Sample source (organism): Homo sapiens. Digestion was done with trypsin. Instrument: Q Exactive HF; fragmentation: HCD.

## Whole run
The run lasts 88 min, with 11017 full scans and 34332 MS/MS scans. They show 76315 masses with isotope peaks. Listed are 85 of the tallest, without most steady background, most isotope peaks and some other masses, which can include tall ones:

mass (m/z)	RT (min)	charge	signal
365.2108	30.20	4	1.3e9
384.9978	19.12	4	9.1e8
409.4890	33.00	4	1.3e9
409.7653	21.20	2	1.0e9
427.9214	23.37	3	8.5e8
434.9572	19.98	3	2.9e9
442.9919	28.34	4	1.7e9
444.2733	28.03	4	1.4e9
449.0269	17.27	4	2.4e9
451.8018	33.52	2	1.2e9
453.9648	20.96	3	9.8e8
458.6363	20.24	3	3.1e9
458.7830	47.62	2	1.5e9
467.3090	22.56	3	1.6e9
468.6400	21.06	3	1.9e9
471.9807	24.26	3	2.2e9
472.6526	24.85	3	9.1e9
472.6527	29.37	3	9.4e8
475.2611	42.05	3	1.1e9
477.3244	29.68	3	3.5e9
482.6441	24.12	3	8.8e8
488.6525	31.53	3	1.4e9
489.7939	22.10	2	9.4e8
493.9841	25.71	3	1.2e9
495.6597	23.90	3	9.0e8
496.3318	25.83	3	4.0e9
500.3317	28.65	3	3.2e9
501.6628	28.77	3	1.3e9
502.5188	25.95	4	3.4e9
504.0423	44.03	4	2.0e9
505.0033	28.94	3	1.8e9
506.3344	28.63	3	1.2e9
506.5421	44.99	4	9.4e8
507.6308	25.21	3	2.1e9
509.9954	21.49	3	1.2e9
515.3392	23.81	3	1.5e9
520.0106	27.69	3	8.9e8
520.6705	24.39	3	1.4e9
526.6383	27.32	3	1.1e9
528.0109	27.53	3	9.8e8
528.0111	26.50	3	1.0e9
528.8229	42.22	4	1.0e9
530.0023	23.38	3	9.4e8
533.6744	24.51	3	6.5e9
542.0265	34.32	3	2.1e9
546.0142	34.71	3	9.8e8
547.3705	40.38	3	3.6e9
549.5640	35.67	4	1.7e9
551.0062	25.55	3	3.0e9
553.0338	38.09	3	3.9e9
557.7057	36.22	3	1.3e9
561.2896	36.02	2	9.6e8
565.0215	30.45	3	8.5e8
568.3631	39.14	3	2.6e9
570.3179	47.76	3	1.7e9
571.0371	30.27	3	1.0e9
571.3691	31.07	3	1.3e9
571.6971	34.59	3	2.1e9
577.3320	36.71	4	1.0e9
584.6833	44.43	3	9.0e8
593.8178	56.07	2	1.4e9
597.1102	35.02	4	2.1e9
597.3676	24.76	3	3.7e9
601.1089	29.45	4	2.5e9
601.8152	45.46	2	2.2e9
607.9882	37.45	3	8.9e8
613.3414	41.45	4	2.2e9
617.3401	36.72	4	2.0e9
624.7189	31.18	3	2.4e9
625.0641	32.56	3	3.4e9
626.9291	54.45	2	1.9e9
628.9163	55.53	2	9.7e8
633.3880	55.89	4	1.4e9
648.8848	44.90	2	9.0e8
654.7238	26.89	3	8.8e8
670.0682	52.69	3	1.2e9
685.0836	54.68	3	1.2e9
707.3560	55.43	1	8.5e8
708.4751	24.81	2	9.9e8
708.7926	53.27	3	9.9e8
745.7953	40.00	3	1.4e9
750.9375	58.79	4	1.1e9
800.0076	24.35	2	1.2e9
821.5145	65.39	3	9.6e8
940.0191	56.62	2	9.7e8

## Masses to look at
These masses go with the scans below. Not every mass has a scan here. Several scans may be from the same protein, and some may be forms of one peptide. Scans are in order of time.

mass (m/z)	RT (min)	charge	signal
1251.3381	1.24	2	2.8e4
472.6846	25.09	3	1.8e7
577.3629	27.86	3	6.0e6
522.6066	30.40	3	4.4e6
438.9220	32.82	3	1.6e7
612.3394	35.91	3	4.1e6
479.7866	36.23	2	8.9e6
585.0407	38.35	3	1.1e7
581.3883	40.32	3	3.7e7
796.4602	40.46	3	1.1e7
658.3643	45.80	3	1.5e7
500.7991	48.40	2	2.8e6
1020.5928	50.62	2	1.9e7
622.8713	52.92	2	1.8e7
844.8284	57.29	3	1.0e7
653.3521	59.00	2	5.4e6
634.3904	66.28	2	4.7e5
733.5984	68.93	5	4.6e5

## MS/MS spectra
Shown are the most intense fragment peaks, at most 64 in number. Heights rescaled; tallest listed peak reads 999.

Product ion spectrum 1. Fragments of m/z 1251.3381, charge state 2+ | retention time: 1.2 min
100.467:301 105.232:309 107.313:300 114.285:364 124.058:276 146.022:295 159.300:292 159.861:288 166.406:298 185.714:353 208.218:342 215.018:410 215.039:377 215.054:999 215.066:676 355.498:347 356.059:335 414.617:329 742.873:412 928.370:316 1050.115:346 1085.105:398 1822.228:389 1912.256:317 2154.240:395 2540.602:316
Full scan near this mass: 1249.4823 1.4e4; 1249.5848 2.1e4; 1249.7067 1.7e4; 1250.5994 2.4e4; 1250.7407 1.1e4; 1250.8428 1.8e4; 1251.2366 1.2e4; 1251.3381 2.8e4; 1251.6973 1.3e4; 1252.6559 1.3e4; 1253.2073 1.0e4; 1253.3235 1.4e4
Putative peptide: unidentified

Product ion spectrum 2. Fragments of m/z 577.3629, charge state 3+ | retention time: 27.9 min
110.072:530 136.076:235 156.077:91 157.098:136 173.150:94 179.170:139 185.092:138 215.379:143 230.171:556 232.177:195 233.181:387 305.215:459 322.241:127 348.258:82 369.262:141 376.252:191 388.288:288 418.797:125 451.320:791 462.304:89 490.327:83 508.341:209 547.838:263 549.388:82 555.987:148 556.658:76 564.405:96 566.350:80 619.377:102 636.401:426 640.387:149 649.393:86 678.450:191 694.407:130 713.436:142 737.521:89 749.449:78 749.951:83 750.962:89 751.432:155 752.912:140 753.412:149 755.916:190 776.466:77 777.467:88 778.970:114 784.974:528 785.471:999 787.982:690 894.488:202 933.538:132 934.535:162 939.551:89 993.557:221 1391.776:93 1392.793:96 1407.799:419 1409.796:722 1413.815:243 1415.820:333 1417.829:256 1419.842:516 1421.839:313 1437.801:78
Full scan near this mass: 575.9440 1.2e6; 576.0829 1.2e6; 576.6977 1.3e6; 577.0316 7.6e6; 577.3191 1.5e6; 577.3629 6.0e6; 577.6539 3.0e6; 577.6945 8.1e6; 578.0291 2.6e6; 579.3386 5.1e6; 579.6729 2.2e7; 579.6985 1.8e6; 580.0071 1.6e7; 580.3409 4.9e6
Putative peptide: [TMTpro]-K[TMTpro]VE[Methyl]DQGK[TMTpro]
Assignment confidence: highly likely, 90%
From: Bisphosphoglycerate mutase (BPGM, P07738)
What each peak is: y1 at 451.320 | tag ion at 305.215 | y3 at 636.401 | b4^2 at 547.838 | y6 at 993.557 | y2 at 508.341 | y5 at 894.488 | y4 at 751.432 | b6^2 at 640.387 | b1^2 at 369.262 | b2^2 at 418.797 | y3-17 at 619.377 | b1 at 737.521 | b3^2 at 490.327

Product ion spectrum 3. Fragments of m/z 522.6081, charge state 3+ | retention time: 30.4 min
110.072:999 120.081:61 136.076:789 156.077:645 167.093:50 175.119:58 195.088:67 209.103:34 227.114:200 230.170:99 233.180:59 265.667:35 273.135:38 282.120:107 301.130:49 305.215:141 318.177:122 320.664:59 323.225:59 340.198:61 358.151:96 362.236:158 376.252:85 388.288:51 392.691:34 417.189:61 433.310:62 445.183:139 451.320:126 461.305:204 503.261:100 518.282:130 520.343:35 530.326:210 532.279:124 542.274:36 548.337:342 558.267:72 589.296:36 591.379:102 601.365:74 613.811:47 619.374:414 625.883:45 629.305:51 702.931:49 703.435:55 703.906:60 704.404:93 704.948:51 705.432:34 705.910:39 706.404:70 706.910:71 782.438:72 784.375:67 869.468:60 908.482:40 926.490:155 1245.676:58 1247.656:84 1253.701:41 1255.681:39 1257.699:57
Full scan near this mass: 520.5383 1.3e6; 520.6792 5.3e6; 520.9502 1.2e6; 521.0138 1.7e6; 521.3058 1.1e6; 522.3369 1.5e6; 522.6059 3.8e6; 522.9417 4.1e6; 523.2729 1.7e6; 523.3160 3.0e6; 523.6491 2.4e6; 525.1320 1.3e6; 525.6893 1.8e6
Putative peptide: [TMTpro]-GVSAYSGHYIAH
Assignment confidence: almost certain, 99%
From: Ubiquitin carboxyl-terminal hydrolase 48 (USP48, Q86UV5)
What each peak is: imm(H) at 110.072 | imm(Y) at 136.076 | y1 at 156.077 | b4 at 619.374 | b3 at 548.337 | b3-18 at 530.326 | b2 at 461.305 | y2 at 227.114 | b1 at 362.236 | b7 at 926.490 | tag ion at 305.215 | internal-YSGH at 445.183 | b8^2 at 532.279 | internal-SGH at 282.120 | a4 at 591.379 | y4 at 503.261 | internal-GHY at 358.151 | b4-18 at 601.365 | b5 at 782.438 | internal-GH at 195.088 | y7 at 784.375 | a2 at 433.310 | y3 at 340.198 | b6 at 869.468 | y5^2 at 320.664 | internal-GH-28 at 167.093 | internal-HY at 301.130 | b9^2 at 613.811 | b7-18 at 908.482 | internal-HY-28 at 273.135 | a3 at 520.343 | y7^2 at 392.691 | y2-18 at 209.103

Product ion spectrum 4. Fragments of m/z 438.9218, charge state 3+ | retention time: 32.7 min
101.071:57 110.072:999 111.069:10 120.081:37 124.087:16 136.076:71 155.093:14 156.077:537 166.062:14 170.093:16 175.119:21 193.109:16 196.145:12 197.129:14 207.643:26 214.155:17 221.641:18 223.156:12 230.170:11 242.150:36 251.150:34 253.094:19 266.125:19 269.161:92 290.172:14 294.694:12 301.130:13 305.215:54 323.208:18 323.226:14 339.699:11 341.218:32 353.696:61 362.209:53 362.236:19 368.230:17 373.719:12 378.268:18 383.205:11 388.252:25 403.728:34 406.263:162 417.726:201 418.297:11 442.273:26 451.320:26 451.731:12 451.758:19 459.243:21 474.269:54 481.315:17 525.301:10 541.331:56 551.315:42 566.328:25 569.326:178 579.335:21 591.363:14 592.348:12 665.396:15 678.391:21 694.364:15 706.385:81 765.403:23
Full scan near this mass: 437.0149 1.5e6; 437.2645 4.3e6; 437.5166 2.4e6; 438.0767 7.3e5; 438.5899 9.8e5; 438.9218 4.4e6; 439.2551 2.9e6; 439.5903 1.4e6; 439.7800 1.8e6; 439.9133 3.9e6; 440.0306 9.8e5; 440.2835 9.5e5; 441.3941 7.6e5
Putative peptide: [TMTpro]-TYHQLVLH
Assignment confidence: almost certain, 99%
From: Zinc finger protein 217 (ZNF217, O75362)
What each peak is: imm(H) at 110.072 | y1 at 156.077 | b4^2 at 417.726 | b2 at 569.326 | b1 at 406.263 | y2 at 269.161 | b3 at 706.385 | imm(Y) at 136.076 | b3^2 at 353.696 | imm(Q) at 101.071 | a2 at 541.331 | tag ion at 305.215 | b5^2 at 474.269 | b2-18 at 551.315 | internal-QL at 242.150 | y2-18 at 251.150 | internal-QLV at 341.218 | a3 at 678.391 | internal-HQ at 266.125 | a1 at 378.268 | internal-QL-28 at 214.155 | y3 at 368.230 | y4 at 481.315 | internal-YH at 301.130 | y5-17 at 592.348 | y6^2 at 373.719

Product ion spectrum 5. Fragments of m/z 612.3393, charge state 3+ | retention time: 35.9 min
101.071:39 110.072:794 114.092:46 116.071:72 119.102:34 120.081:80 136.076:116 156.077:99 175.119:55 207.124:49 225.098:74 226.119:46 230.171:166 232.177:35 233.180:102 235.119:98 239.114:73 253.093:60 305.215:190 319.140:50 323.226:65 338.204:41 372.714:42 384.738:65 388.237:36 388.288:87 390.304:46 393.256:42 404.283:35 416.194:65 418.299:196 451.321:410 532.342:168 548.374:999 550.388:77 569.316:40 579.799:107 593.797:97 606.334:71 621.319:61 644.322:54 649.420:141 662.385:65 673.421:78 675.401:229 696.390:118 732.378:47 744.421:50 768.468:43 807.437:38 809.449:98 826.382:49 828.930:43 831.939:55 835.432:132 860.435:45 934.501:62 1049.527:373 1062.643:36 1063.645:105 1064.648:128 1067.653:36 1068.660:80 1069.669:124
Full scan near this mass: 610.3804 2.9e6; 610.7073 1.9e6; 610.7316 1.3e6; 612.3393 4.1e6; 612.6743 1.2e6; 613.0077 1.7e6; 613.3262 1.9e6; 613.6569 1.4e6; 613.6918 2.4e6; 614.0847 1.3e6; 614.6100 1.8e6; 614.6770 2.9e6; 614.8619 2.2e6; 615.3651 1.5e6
Putative peptide: [TMTpro]-LNE[Methyl]C[Carbamidomethyl]VDHTPK[TMTpro]
Assignment confidence: highly likely, 90%
From: Glutathione S-transferase omega-1 (GSTO1, P78417)
What each peak is: y2 at 548.374 | imm(H) at 110.072 | y1 at 451.321 | b6 at 1049.527 | b3 at 675.401 | b1 at 418.299 | tag ion at 305.215 | b2 at 532.342 | y3 at 649.420 | b4 at 835.432 | b7^2 at 593.797 | internal-DH-28 at 225.098 | internal-HT at 239.114 | p-18^3 at 606.334 | y4-18^2 at 384.738 | b5 at 934.501 | internal-DH at 253.093 | b8^2 at 644.322 | a1 at 390.304 | y4-18 at 768.468 | a4 at 807.437

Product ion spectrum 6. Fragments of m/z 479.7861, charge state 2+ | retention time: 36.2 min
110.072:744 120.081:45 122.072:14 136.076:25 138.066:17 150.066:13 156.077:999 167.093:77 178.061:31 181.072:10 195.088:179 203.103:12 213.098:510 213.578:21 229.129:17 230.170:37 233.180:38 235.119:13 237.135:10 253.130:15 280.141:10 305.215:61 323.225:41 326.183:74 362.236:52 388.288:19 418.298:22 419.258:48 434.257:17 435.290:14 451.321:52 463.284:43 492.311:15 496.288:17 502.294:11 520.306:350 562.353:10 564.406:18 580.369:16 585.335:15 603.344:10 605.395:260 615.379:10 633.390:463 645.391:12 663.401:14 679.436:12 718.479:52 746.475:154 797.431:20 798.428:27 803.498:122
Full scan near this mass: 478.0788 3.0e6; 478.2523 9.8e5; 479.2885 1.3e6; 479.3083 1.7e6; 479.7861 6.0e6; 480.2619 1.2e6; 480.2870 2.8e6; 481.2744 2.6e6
Putative peptide: [TMTpro]-GTGLLGH
Assignment confidence: almost certain, 99%
From: Ubiquitin carboxyl-terminal hydrolase 48 (USP48, Q86UV5)
What each peak is: y1 at 156.077 | imm(H) at 110.072 | y2 at 213.098 | b4 at 633.390 | b3 at 520.306 | a4 at 605.395 | y2-18 at 195.088 | b5 at 746.475 | b6 at 803.498 | y3 at 326.183 | tag ion at 305.215 | b1 at 362.236 | a5 at 718.479 | b2 at 463.284 | y5 at 496.288 | y1-18 at 138.066 | a3 at 492.311 | a2 at 435.290 | b3-18 at 502.294 | b4-18 at 615.379

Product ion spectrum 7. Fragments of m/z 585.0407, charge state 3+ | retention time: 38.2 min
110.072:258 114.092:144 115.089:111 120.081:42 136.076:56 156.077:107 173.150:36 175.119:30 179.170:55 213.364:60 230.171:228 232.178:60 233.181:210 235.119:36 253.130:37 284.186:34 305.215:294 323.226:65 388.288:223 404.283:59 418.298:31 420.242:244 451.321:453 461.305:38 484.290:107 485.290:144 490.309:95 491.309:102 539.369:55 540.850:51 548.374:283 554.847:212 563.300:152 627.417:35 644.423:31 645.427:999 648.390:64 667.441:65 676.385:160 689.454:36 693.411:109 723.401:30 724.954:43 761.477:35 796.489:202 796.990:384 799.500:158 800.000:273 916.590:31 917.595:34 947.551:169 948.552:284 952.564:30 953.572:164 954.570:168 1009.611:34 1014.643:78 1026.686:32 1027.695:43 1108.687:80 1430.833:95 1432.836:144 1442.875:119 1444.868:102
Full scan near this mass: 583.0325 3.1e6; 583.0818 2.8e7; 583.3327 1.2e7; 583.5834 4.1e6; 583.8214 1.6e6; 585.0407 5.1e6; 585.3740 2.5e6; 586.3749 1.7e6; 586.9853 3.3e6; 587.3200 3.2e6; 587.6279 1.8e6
Putative peptide: [TMTpro]-DE[Methyl]LK[TMTpro]PPK[TMTpro]
Assignment confidence: highly likely, 90%
From: Nuclear transcription factor Y subunit gamma (NFYC, Q13952)
What each peak is: y3 at 645.427 | y1 at 451.321 | tag ion at 305.215 | y2 at 548.374 | b1 at 420.242 | b4^2 at 554.847 | b3 at 676.385 | b2 at 563.300 | b4 at 1108.687 | y6^2 at 667.441 | a3 at 648.390 | y4^2 at 539.369 | internal-E[Methyl]LK[TMTpro] at 689.454 | y3-18 at 627.417

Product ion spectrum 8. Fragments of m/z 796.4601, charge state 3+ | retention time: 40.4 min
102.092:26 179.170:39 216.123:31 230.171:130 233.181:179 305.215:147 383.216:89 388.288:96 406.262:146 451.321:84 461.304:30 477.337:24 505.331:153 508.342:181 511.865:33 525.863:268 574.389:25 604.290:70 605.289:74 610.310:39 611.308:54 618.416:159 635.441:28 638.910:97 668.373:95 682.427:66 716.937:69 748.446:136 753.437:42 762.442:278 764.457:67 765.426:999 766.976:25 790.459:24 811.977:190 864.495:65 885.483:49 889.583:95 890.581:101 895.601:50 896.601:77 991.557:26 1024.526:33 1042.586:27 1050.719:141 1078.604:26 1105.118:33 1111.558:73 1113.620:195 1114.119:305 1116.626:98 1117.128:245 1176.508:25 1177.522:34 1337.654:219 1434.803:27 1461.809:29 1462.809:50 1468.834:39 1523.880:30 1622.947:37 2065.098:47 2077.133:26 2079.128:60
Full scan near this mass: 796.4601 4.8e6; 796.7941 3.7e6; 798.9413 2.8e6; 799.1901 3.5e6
Putative peptide: [TMTpro]-TVIK[TMTpro]PESC[Carbamidomethyl]VPC[Carbamidomethyl]GK[TMTpro]
Assignment confidence: almost certain, 99%
From: Rac GTPase-activating protein 1 (RACGAP1, Q9H0H5)
What each peak is: y4 at 765.426 | b8^2 at 762.442 | b4^2 at 525.863 | y9 at 1337.654 | b9^2 at 811.977 | y2 at 508.342 | b3 at 618.416 | b2 at 505.331 | tag ion at 305.215 | b1 at 406.262 | b4 at 1050.719 | b6^2 at 638.910 | y3 at 668.373 | y4^2 at 383.216 | y1 at 451.321 | y7 at 1111.558 | b7^2 at 682.427 | y5 at 864.495 | y10^2 at 885.483 | b8-18^2 at 753.437 | b9 at 1622.947 | y6 at 1024.526 | b8 at 1523.880 | y12^2 at 991.557 | b5^2 at 574.389 | p-18^3 at 790.459 | a2 at 477.337

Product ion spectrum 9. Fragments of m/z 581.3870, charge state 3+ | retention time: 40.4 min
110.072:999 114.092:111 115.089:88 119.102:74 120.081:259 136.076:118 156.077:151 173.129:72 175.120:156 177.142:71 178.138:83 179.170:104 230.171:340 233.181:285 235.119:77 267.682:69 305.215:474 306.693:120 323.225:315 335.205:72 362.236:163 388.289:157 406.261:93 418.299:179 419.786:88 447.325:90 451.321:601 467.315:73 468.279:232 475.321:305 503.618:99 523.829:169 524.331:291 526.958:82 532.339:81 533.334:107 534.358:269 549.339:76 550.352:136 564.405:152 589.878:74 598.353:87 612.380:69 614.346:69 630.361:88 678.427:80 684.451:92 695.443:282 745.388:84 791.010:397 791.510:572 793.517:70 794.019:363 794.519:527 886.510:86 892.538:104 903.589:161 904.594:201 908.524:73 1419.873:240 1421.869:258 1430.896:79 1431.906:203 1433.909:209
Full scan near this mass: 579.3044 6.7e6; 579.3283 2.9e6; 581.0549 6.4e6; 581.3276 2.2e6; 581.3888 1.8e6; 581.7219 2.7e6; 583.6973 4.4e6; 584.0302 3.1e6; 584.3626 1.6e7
Putative peptide: [TMTpro]-TK[TMTpro]PEILK[TMTpro] with an M+1 precursor
Assignment confidence: about even, 50%
Runners-up: something unlisted (about even, 50%)
From: Protein zyg-11 homolog B (ZYG11B, Q9C0D3), if the peptide is right
What each peak is: y1 at 451.321 | tag ion at 305.215 | b4-18^2 iso1 at 524.331 | y5 iso1 at 904.594 | b4-18^2 at 523.829 | y5 at 903.589 | y2 at 564.405 | b1 at 406.261 | b2^2 at 419.786

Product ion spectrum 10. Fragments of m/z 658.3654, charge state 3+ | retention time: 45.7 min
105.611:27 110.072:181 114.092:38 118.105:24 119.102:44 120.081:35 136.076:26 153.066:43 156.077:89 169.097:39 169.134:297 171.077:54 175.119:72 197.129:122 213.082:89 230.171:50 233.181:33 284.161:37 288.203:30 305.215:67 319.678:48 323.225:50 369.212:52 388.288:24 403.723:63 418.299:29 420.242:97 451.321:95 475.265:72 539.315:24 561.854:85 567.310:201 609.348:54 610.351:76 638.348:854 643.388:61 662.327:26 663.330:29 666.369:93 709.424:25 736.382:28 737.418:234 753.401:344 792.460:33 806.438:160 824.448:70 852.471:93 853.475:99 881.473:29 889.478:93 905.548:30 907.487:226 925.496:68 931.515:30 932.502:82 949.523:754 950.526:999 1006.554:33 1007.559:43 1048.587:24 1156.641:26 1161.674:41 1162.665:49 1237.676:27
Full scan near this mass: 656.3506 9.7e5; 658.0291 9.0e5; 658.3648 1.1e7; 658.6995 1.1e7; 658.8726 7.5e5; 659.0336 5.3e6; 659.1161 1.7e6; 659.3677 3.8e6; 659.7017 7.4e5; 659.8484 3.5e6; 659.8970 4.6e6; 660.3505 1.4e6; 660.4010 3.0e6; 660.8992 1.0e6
Putative peptide: [TMTpro]-DFAVSTVPVSGPSHLR
Assignment confidence: almost certain, 99%
From: Putative hydrolase DDAH2 (DDAH2, O95865)
What each peak is: b3 at 638.348 | y9 at 949.523 | y7 at 753.401 | internal-VP-28 at 169.134 | b4 at 737.418 | b6-18 at 907.487 | b2 at 567.310 | imm(H) at 110.072 | b5-18 at 806.438 | internal-VP at 197.129 | y8 iso1 at 853.475 | b1 at 420.242 | y6 at 666.369 | y8 at 852.471 | y9-17 at 932.502 | a3 at 610.351 | y9^2 at 475.265 | y1 at 175.119 | b5 at 824.448 | b6 at 925.496 | tag ion at 305.215 | y5 at 609.348 | internal-PVS at 284.161 | imm(F) at 120.081 | b7-18 at 1006.554 | y9-18 at 931.515 | y2 at 288.203 | y7-17 at 736.382 | a4 at 709.424 | y10 at 1048.587 | a2 at 539.315

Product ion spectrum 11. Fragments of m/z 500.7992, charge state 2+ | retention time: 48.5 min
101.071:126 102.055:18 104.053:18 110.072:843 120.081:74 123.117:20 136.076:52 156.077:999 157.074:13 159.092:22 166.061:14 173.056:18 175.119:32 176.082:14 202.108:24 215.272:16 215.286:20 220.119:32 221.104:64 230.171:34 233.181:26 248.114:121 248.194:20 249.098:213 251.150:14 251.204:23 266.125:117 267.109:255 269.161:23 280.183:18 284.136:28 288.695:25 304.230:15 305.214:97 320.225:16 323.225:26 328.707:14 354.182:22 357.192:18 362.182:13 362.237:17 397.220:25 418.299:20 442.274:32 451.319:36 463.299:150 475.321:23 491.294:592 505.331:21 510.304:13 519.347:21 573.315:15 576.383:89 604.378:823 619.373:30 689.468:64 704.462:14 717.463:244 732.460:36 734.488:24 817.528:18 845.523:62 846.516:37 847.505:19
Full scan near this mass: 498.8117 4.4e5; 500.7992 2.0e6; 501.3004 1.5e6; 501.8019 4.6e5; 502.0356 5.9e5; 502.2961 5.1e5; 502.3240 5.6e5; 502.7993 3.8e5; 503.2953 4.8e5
Putative peptide: unknown

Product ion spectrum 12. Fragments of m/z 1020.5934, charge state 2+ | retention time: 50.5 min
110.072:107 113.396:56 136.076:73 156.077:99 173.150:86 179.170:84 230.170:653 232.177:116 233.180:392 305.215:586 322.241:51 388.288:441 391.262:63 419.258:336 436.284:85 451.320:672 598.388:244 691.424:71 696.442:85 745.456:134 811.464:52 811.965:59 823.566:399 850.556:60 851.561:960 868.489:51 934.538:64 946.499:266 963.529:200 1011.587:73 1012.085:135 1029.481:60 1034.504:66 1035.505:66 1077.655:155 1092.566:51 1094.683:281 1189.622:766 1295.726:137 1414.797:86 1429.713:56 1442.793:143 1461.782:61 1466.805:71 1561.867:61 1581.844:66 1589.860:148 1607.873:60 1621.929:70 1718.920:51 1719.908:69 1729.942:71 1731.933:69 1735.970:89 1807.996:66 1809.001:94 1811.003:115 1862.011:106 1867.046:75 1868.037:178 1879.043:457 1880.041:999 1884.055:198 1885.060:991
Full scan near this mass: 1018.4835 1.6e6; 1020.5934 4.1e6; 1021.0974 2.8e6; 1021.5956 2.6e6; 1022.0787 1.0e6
Putative peptide: [TMTpro]-NK[TMTpro]PEW[Dioxidation]FFK[TMTpro]
Assignment confidence: highly likely, 90%
From: Glutathione S-transferase omega-1 (GSTO1, P78417)
What each peak is: b2 at 851.561 | y6 at 1189.622 | y1 at 451.320 | tag ion at 305.215 | a2 at 823.566 | b1 at 419.258 | y4-17 at 946.499 | y2 at 598.388 | y4 at 963.529 | b4 at 1077.655 | b7 at 1589.860 | b6 at 1442.793 | b5 at 1295.726 | p-17^2 at 1012.085 | y3 at 745.456 | a6 at 1414.797 | p-18^2 at 1011.587 | y7 at 1621.929 | a1 at 391.262 | a7 at 1561.867 | y7^2 iso1 at 811.965 | y7^2 at 811.464 | y5 at 1092.566

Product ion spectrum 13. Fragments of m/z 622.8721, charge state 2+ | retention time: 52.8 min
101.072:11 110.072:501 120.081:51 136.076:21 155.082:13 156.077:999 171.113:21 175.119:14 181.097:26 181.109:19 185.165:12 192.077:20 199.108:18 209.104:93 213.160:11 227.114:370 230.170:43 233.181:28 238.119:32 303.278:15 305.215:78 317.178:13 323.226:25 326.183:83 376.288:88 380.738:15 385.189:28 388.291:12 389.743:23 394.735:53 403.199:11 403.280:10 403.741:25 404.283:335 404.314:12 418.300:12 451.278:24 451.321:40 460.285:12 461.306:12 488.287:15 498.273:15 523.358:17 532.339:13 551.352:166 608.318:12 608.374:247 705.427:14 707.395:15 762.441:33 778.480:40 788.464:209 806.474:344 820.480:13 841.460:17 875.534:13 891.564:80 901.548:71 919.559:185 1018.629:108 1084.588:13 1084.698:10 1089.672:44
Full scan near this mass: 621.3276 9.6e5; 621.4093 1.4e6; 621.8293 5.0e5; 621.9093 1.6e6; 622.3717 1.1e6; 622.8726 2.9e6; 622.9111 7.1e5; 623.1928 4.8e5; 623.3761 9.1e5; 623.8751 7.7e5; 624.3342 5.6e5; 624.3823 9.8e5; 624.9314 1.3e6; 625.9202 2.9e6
Putative peptide: [TMTpro]-VFGPTIVAH
Assignment confidence: almost certain, 99%
From: Rac GTPase-activating protein 1 (RACGAP1, Q9H0H5)
What each peak is: y1 at 156.077 | imm(H) at 110.072 | y2 at 227.114 | b5 at 806.474 | b1 at 404.283 | b3 at 608.374 | b5-18 at 788.464 | b6 at 919.559 | b2 at 551.352 | b7 at 1018.629 | y2-18 at 209.104 | a1 at 376.288 | y3 at 326.183 | a6 at 891.564 | tag ion at 305.215 | b6-18 at 901.548 | imm(F) at 120.081 | b8 at 1089.672 | a5 at 778.480 | internal-PT-18 at 181.097 | internal-VA at 171.113 | internal-PT at 199.108 | a2 at 523.358 | y8 at 841.460 | b4 at 705.427 | internal-GP at 155.082 | internal-IV-28 at 185.165 | internal-FGPT at 403.199 | internal-IV at 213.160

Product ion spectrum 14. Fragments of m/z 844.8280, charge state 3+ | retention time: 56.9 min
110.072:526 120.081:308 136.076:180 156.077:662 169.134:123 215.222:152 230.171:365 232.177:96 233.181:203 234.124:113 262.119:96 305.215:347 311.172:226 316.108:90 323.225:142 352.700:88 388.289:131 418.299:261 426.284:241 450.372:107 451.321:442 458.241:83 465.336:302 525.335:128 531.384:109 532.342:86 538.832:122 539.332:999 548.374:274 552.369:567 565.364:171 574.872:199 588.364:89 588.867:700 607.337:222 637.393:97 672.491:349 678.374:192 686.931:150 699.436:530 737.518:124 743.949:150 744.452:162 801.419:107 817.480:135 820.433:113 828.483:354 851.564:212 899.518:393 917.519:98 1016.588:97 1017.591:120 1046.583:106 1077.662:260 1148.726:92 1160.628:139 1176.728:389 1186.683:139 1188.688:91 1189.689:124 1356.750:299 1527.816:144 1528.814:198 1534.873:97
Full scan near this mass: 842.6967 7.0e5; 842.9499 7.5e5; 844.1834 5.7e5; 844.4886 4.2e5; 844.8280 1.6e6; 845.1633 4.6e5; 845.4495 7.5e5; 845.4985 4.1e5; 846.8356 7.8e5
Putative peptide: unknown

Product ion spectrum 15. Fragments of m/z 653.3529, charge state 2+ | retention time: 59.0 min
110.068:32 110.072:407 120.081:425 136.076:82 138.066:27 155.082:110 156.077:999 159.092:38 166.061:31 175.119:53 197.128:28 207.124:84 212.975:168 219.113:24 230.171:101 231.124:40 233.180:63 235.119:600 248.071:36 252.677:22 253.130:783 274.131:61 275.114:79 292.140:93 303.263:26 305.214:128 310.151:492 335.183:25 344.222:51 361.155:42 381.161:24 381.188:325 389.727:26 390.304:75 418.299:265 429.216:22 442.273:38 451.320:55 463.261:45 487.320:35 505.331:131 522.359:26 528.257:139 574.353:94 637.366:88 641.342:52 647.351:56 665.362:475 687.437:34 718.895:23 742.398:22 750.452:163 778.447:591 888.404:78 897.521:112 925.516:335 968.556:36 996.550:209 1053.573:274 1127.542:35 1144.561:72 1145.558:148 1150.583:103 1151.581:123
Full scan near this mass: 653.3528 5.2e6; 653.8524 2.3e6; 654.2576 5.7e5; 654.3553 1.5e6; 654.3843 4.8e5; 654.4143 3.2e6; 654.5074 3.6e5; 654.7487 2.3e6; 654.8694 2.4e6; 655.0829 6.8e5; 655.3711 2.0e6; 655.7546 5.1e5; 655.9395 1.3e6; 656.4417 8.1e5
Putative peptide: [TMTpro]-LSC[Carbamidomethyl]LFAGPH
Assignment confidence: almost certain, 99%
From: Sorting nexin-8 (SNX8, Q9Y5X2)
What each peak is: y1 at 156.077 | y2 at 253.130 | y2-18 at 235.119 | b4 at 778.447 | y3 at 310.151 | b3 at 665.362 | imm(F) at 120.081 | imm(H) at 110.072 | b5 at 925.516 | y4 at 381.188 | b7 at 1053.573 | b1 at 418.299 | b6 at 996.550 | a4 at 750.452 | y5 at 528.257 | b2 at 505.331 | tag ion at 305.214 | a5 at 897.521 | internal-GP at 155.082 | y3-18 at 292.140 | a3 at 637.366 | y8 at 888.404 | a1 at 390.304 | b3-18 at 647.351 | y6 at 641.342 | internal-SC[Carbamidomethyl]L at 361.155 | a6 at 968.556 | internal-SC[Carbamidomethyl] at 248.071 | b2-18 at 487.320 | y1-18 at 138.066 | internal-FA at 219.113

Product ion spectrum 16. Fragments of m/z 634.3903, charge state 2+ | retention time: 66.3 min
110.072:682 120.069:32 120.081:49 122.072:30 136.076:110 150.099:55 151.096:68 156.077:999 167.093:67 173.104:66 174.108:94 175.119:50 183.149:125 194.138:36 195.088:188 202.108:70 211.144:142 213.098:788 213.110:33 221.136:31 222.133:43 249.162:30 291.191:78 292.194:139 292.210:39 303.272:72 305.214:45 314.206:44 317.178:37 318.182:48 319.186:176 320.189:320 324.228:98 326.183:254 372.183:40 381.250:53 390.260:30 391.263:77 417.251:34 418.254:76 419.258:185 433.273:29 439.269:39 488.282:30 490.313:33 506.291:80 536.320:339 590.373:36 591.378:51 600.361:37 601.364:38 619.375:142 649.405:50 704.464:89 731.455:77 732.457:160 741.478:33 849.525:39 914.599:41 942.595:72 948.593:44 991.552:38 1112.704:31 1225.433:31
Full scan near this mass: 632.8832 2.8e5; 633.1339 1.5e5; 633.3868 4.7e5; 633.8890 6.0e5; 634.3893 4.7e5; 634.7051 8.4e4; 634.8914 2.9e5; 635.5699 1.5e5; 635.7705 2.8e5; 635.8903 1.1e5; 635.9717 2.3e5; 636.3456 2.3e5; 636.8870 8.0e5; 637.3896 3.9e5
Putative peptide: [TMTpro]-NSIILTFR
Assignment confidence: highly likely, 95%
From: Solute carrier family 25 member 44 (SLC25A44, Q96H78)
What each peak is: y4 at 536.320 | b1 at 419.258 | b4 at 732.457 | b3 at 619.375 | a4 at 704.464 | b2 at 506.291 | a1 at 391.263 | a3 at 591.378 | y5 at 649.405 | y1 at 175.119 | imm(F) at 120.081 | tag ion at 305.214 | y7 at 849.525 | b3-18 at 601.364 | b2-18 at 488.282

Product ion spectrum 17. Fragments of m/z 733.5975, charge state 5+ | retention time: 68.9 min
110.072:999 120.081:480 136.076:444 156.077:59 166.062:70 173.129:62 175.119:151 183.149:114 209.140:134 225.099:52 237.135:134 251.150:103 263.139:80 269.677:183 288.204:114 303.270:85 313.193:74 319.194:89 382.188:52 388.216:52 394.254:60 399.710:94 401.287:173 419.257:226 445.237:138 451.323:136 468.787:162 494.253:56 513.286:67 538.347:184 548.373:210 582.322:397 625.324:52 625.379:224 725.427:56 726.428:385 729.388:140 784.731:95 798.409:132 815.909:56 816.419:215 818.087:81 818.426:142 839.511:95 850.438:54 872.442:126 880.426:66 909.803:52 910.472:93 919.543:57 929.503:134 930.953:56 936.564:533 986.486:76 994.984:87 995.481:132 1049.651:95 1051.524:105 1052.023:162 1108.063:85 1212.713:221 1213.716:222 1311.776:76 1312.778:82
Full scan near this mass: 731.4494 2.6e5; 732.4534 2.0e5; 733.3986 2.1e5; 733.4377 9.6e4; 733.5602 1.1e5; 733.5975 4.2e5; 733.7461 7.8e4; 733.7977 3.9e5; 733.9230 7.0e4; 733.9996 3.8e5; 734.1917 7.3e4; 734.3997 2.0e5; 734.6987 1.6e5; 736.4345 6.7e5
Putative peptide: [TMTpro]-NYFSLYC[Carbamidomethyl]LHQETQLIHVYLPLTSHILR with an M+1 precursor
Assignment confidence: almost certain, 99%
From: Sorting nexin-8 (SNX8, Q9Y5X2)
What each peak is: imm(H) at 110.072 | y8 at 936.564 | imm(F) at 120.081 | imm(Y) at 136.076 | b2 at 582.322 | y6 at 726.428 | b1 at 419.257 | y5 at 625.379 | y10 iso1 at 1213.716 | y10 at 1212.713 | b4 at 816.419 | y4 at 538.347 | y4^2 at 269.677 | y3 at 401.287 | y8^2 at 468.787 | b14^2 iso1 at 1052.023 | y1 at 175.119 | b3 at 729.388 | internal-HV at 237.135 | b5 at 929.503 | internal-HV-28 at 209.140 | b13^2 iso1 at 995.481 | b4-18 at 798.409 | y2 at 288.204 | b14^2 at 1051.524 | internal-LH at 251.150 | y7 at 839.511 | b16^3 at 784.731 | y9 at 1049.651 | b13^2 at 994.984 | b15^2 at 1108.063 | y11 iso1 at 1312.778 | internal-VY at 263.139 | y11 at 1311.776 | y5^2 at 313.193 | internal-IHVY at 513.286 | b11^2 at 880.426 | y8-17 at 919.543 | b12^2 at 930.953 | b10^2 at 815.909 | b19^3 at 909.803 | internal-SH at 225.099

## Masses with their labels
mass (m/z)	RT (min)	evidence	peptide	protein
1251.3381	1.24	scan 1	no label	-
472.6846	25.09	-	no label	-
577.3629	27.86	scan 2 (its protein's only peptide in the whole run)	[TMTpro]-K[TMTpro]VE[Methyl]DQGK[TMTpro]	BPGM (rests on one peptide)
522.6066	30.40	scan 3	[TMTpro]-GVSAYSGHYIAH	USP48
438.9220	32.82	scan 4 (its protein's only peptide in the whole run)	[TMTpro]-TYHQLVLH	ZNF217 (rests on one peptide)
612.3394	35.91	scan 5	[TMTpro]-LNE[Methyl]C[Carbamidomethyl]VDHTPK[TMTpro]	GSTO1
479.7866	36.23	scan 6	[TMTpro]-GTGLLGH	USP48
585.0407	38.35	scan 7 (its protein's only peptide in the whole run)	[TMTpro]-DE[Methyl]LK[TMTpro]PPK[TMTpro]	NFYC (rests on one peptide)
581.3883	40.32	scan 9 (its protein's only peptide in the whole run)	[TMTpro]-TK[TMTpro]PEILK[TMTpro] with an M+1 precursor (only a guess)	ZYG11B, if the peptide is right (rests on one peptide)
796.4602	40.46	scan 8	[TMTpro]-TVIK[TMTpro]PESC[Carbamidomethyl]VPC[Carbamidomethyl]GK[TMTpro]	RACGAP1
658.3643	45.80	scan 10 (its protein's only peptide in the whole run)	[TMTpro]-DFAVSTVPVSGPSHLR	DDAH2 (rests on one peptide)
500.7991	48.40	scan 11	no label	-
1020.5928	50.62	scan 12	[TMTpro]-NK[TMTpro]PEW[Dioxidation]FFK[TMTpro]	GSTO1
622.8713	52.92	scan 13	[TMTpro]-VFGPTIVAH	RACGAP1
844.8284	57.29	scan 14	no label	-
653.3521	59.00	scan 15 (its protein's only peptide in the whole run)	[TMTpro]-LSC[Carbamidomethyl]LFAGPH	SNX8 (rests on one peptide)
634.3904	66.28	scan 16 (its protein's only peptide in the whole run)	[TMTpro]-NSIILTFR	SLC25A44 (rests on one peptide)
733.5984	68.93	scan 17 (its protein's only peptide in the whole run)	[TMTpro]-NYFSLYC[Carbamidomethyl]LHQETQLIHVYLPLTSHILR with an M+1 precursor	SNX8 (rests on one peptide)

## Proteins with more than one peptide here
- Scans 3 and 6: 2 peptides of Ubiquitin carboxyl-terminal hydrolase 48 (USP48, Q86UV5). These scans cover residues 346-357 and 1029-1035 of its 1035 residues.
- Scans 5 and 12: 2 peptides of Glutathione S-transferase omega-1 (GSTO1, P78417). These scans cover residues 58-65 and 189-198 of its 241 residues.
- Scans 8 and 13: 2 peptides of Rac GTPase-activating protein 1 (RACGAP1, Q9H0H5). These scans cover residues 293-305 and 499-507 of its 632 residues.
- Scans 15 and 17: 2 peptides of Sorting nexin-8 (SNX8, Q9Y5X2). These scans cover residues 390-416 and 440-448 of its 465 residues.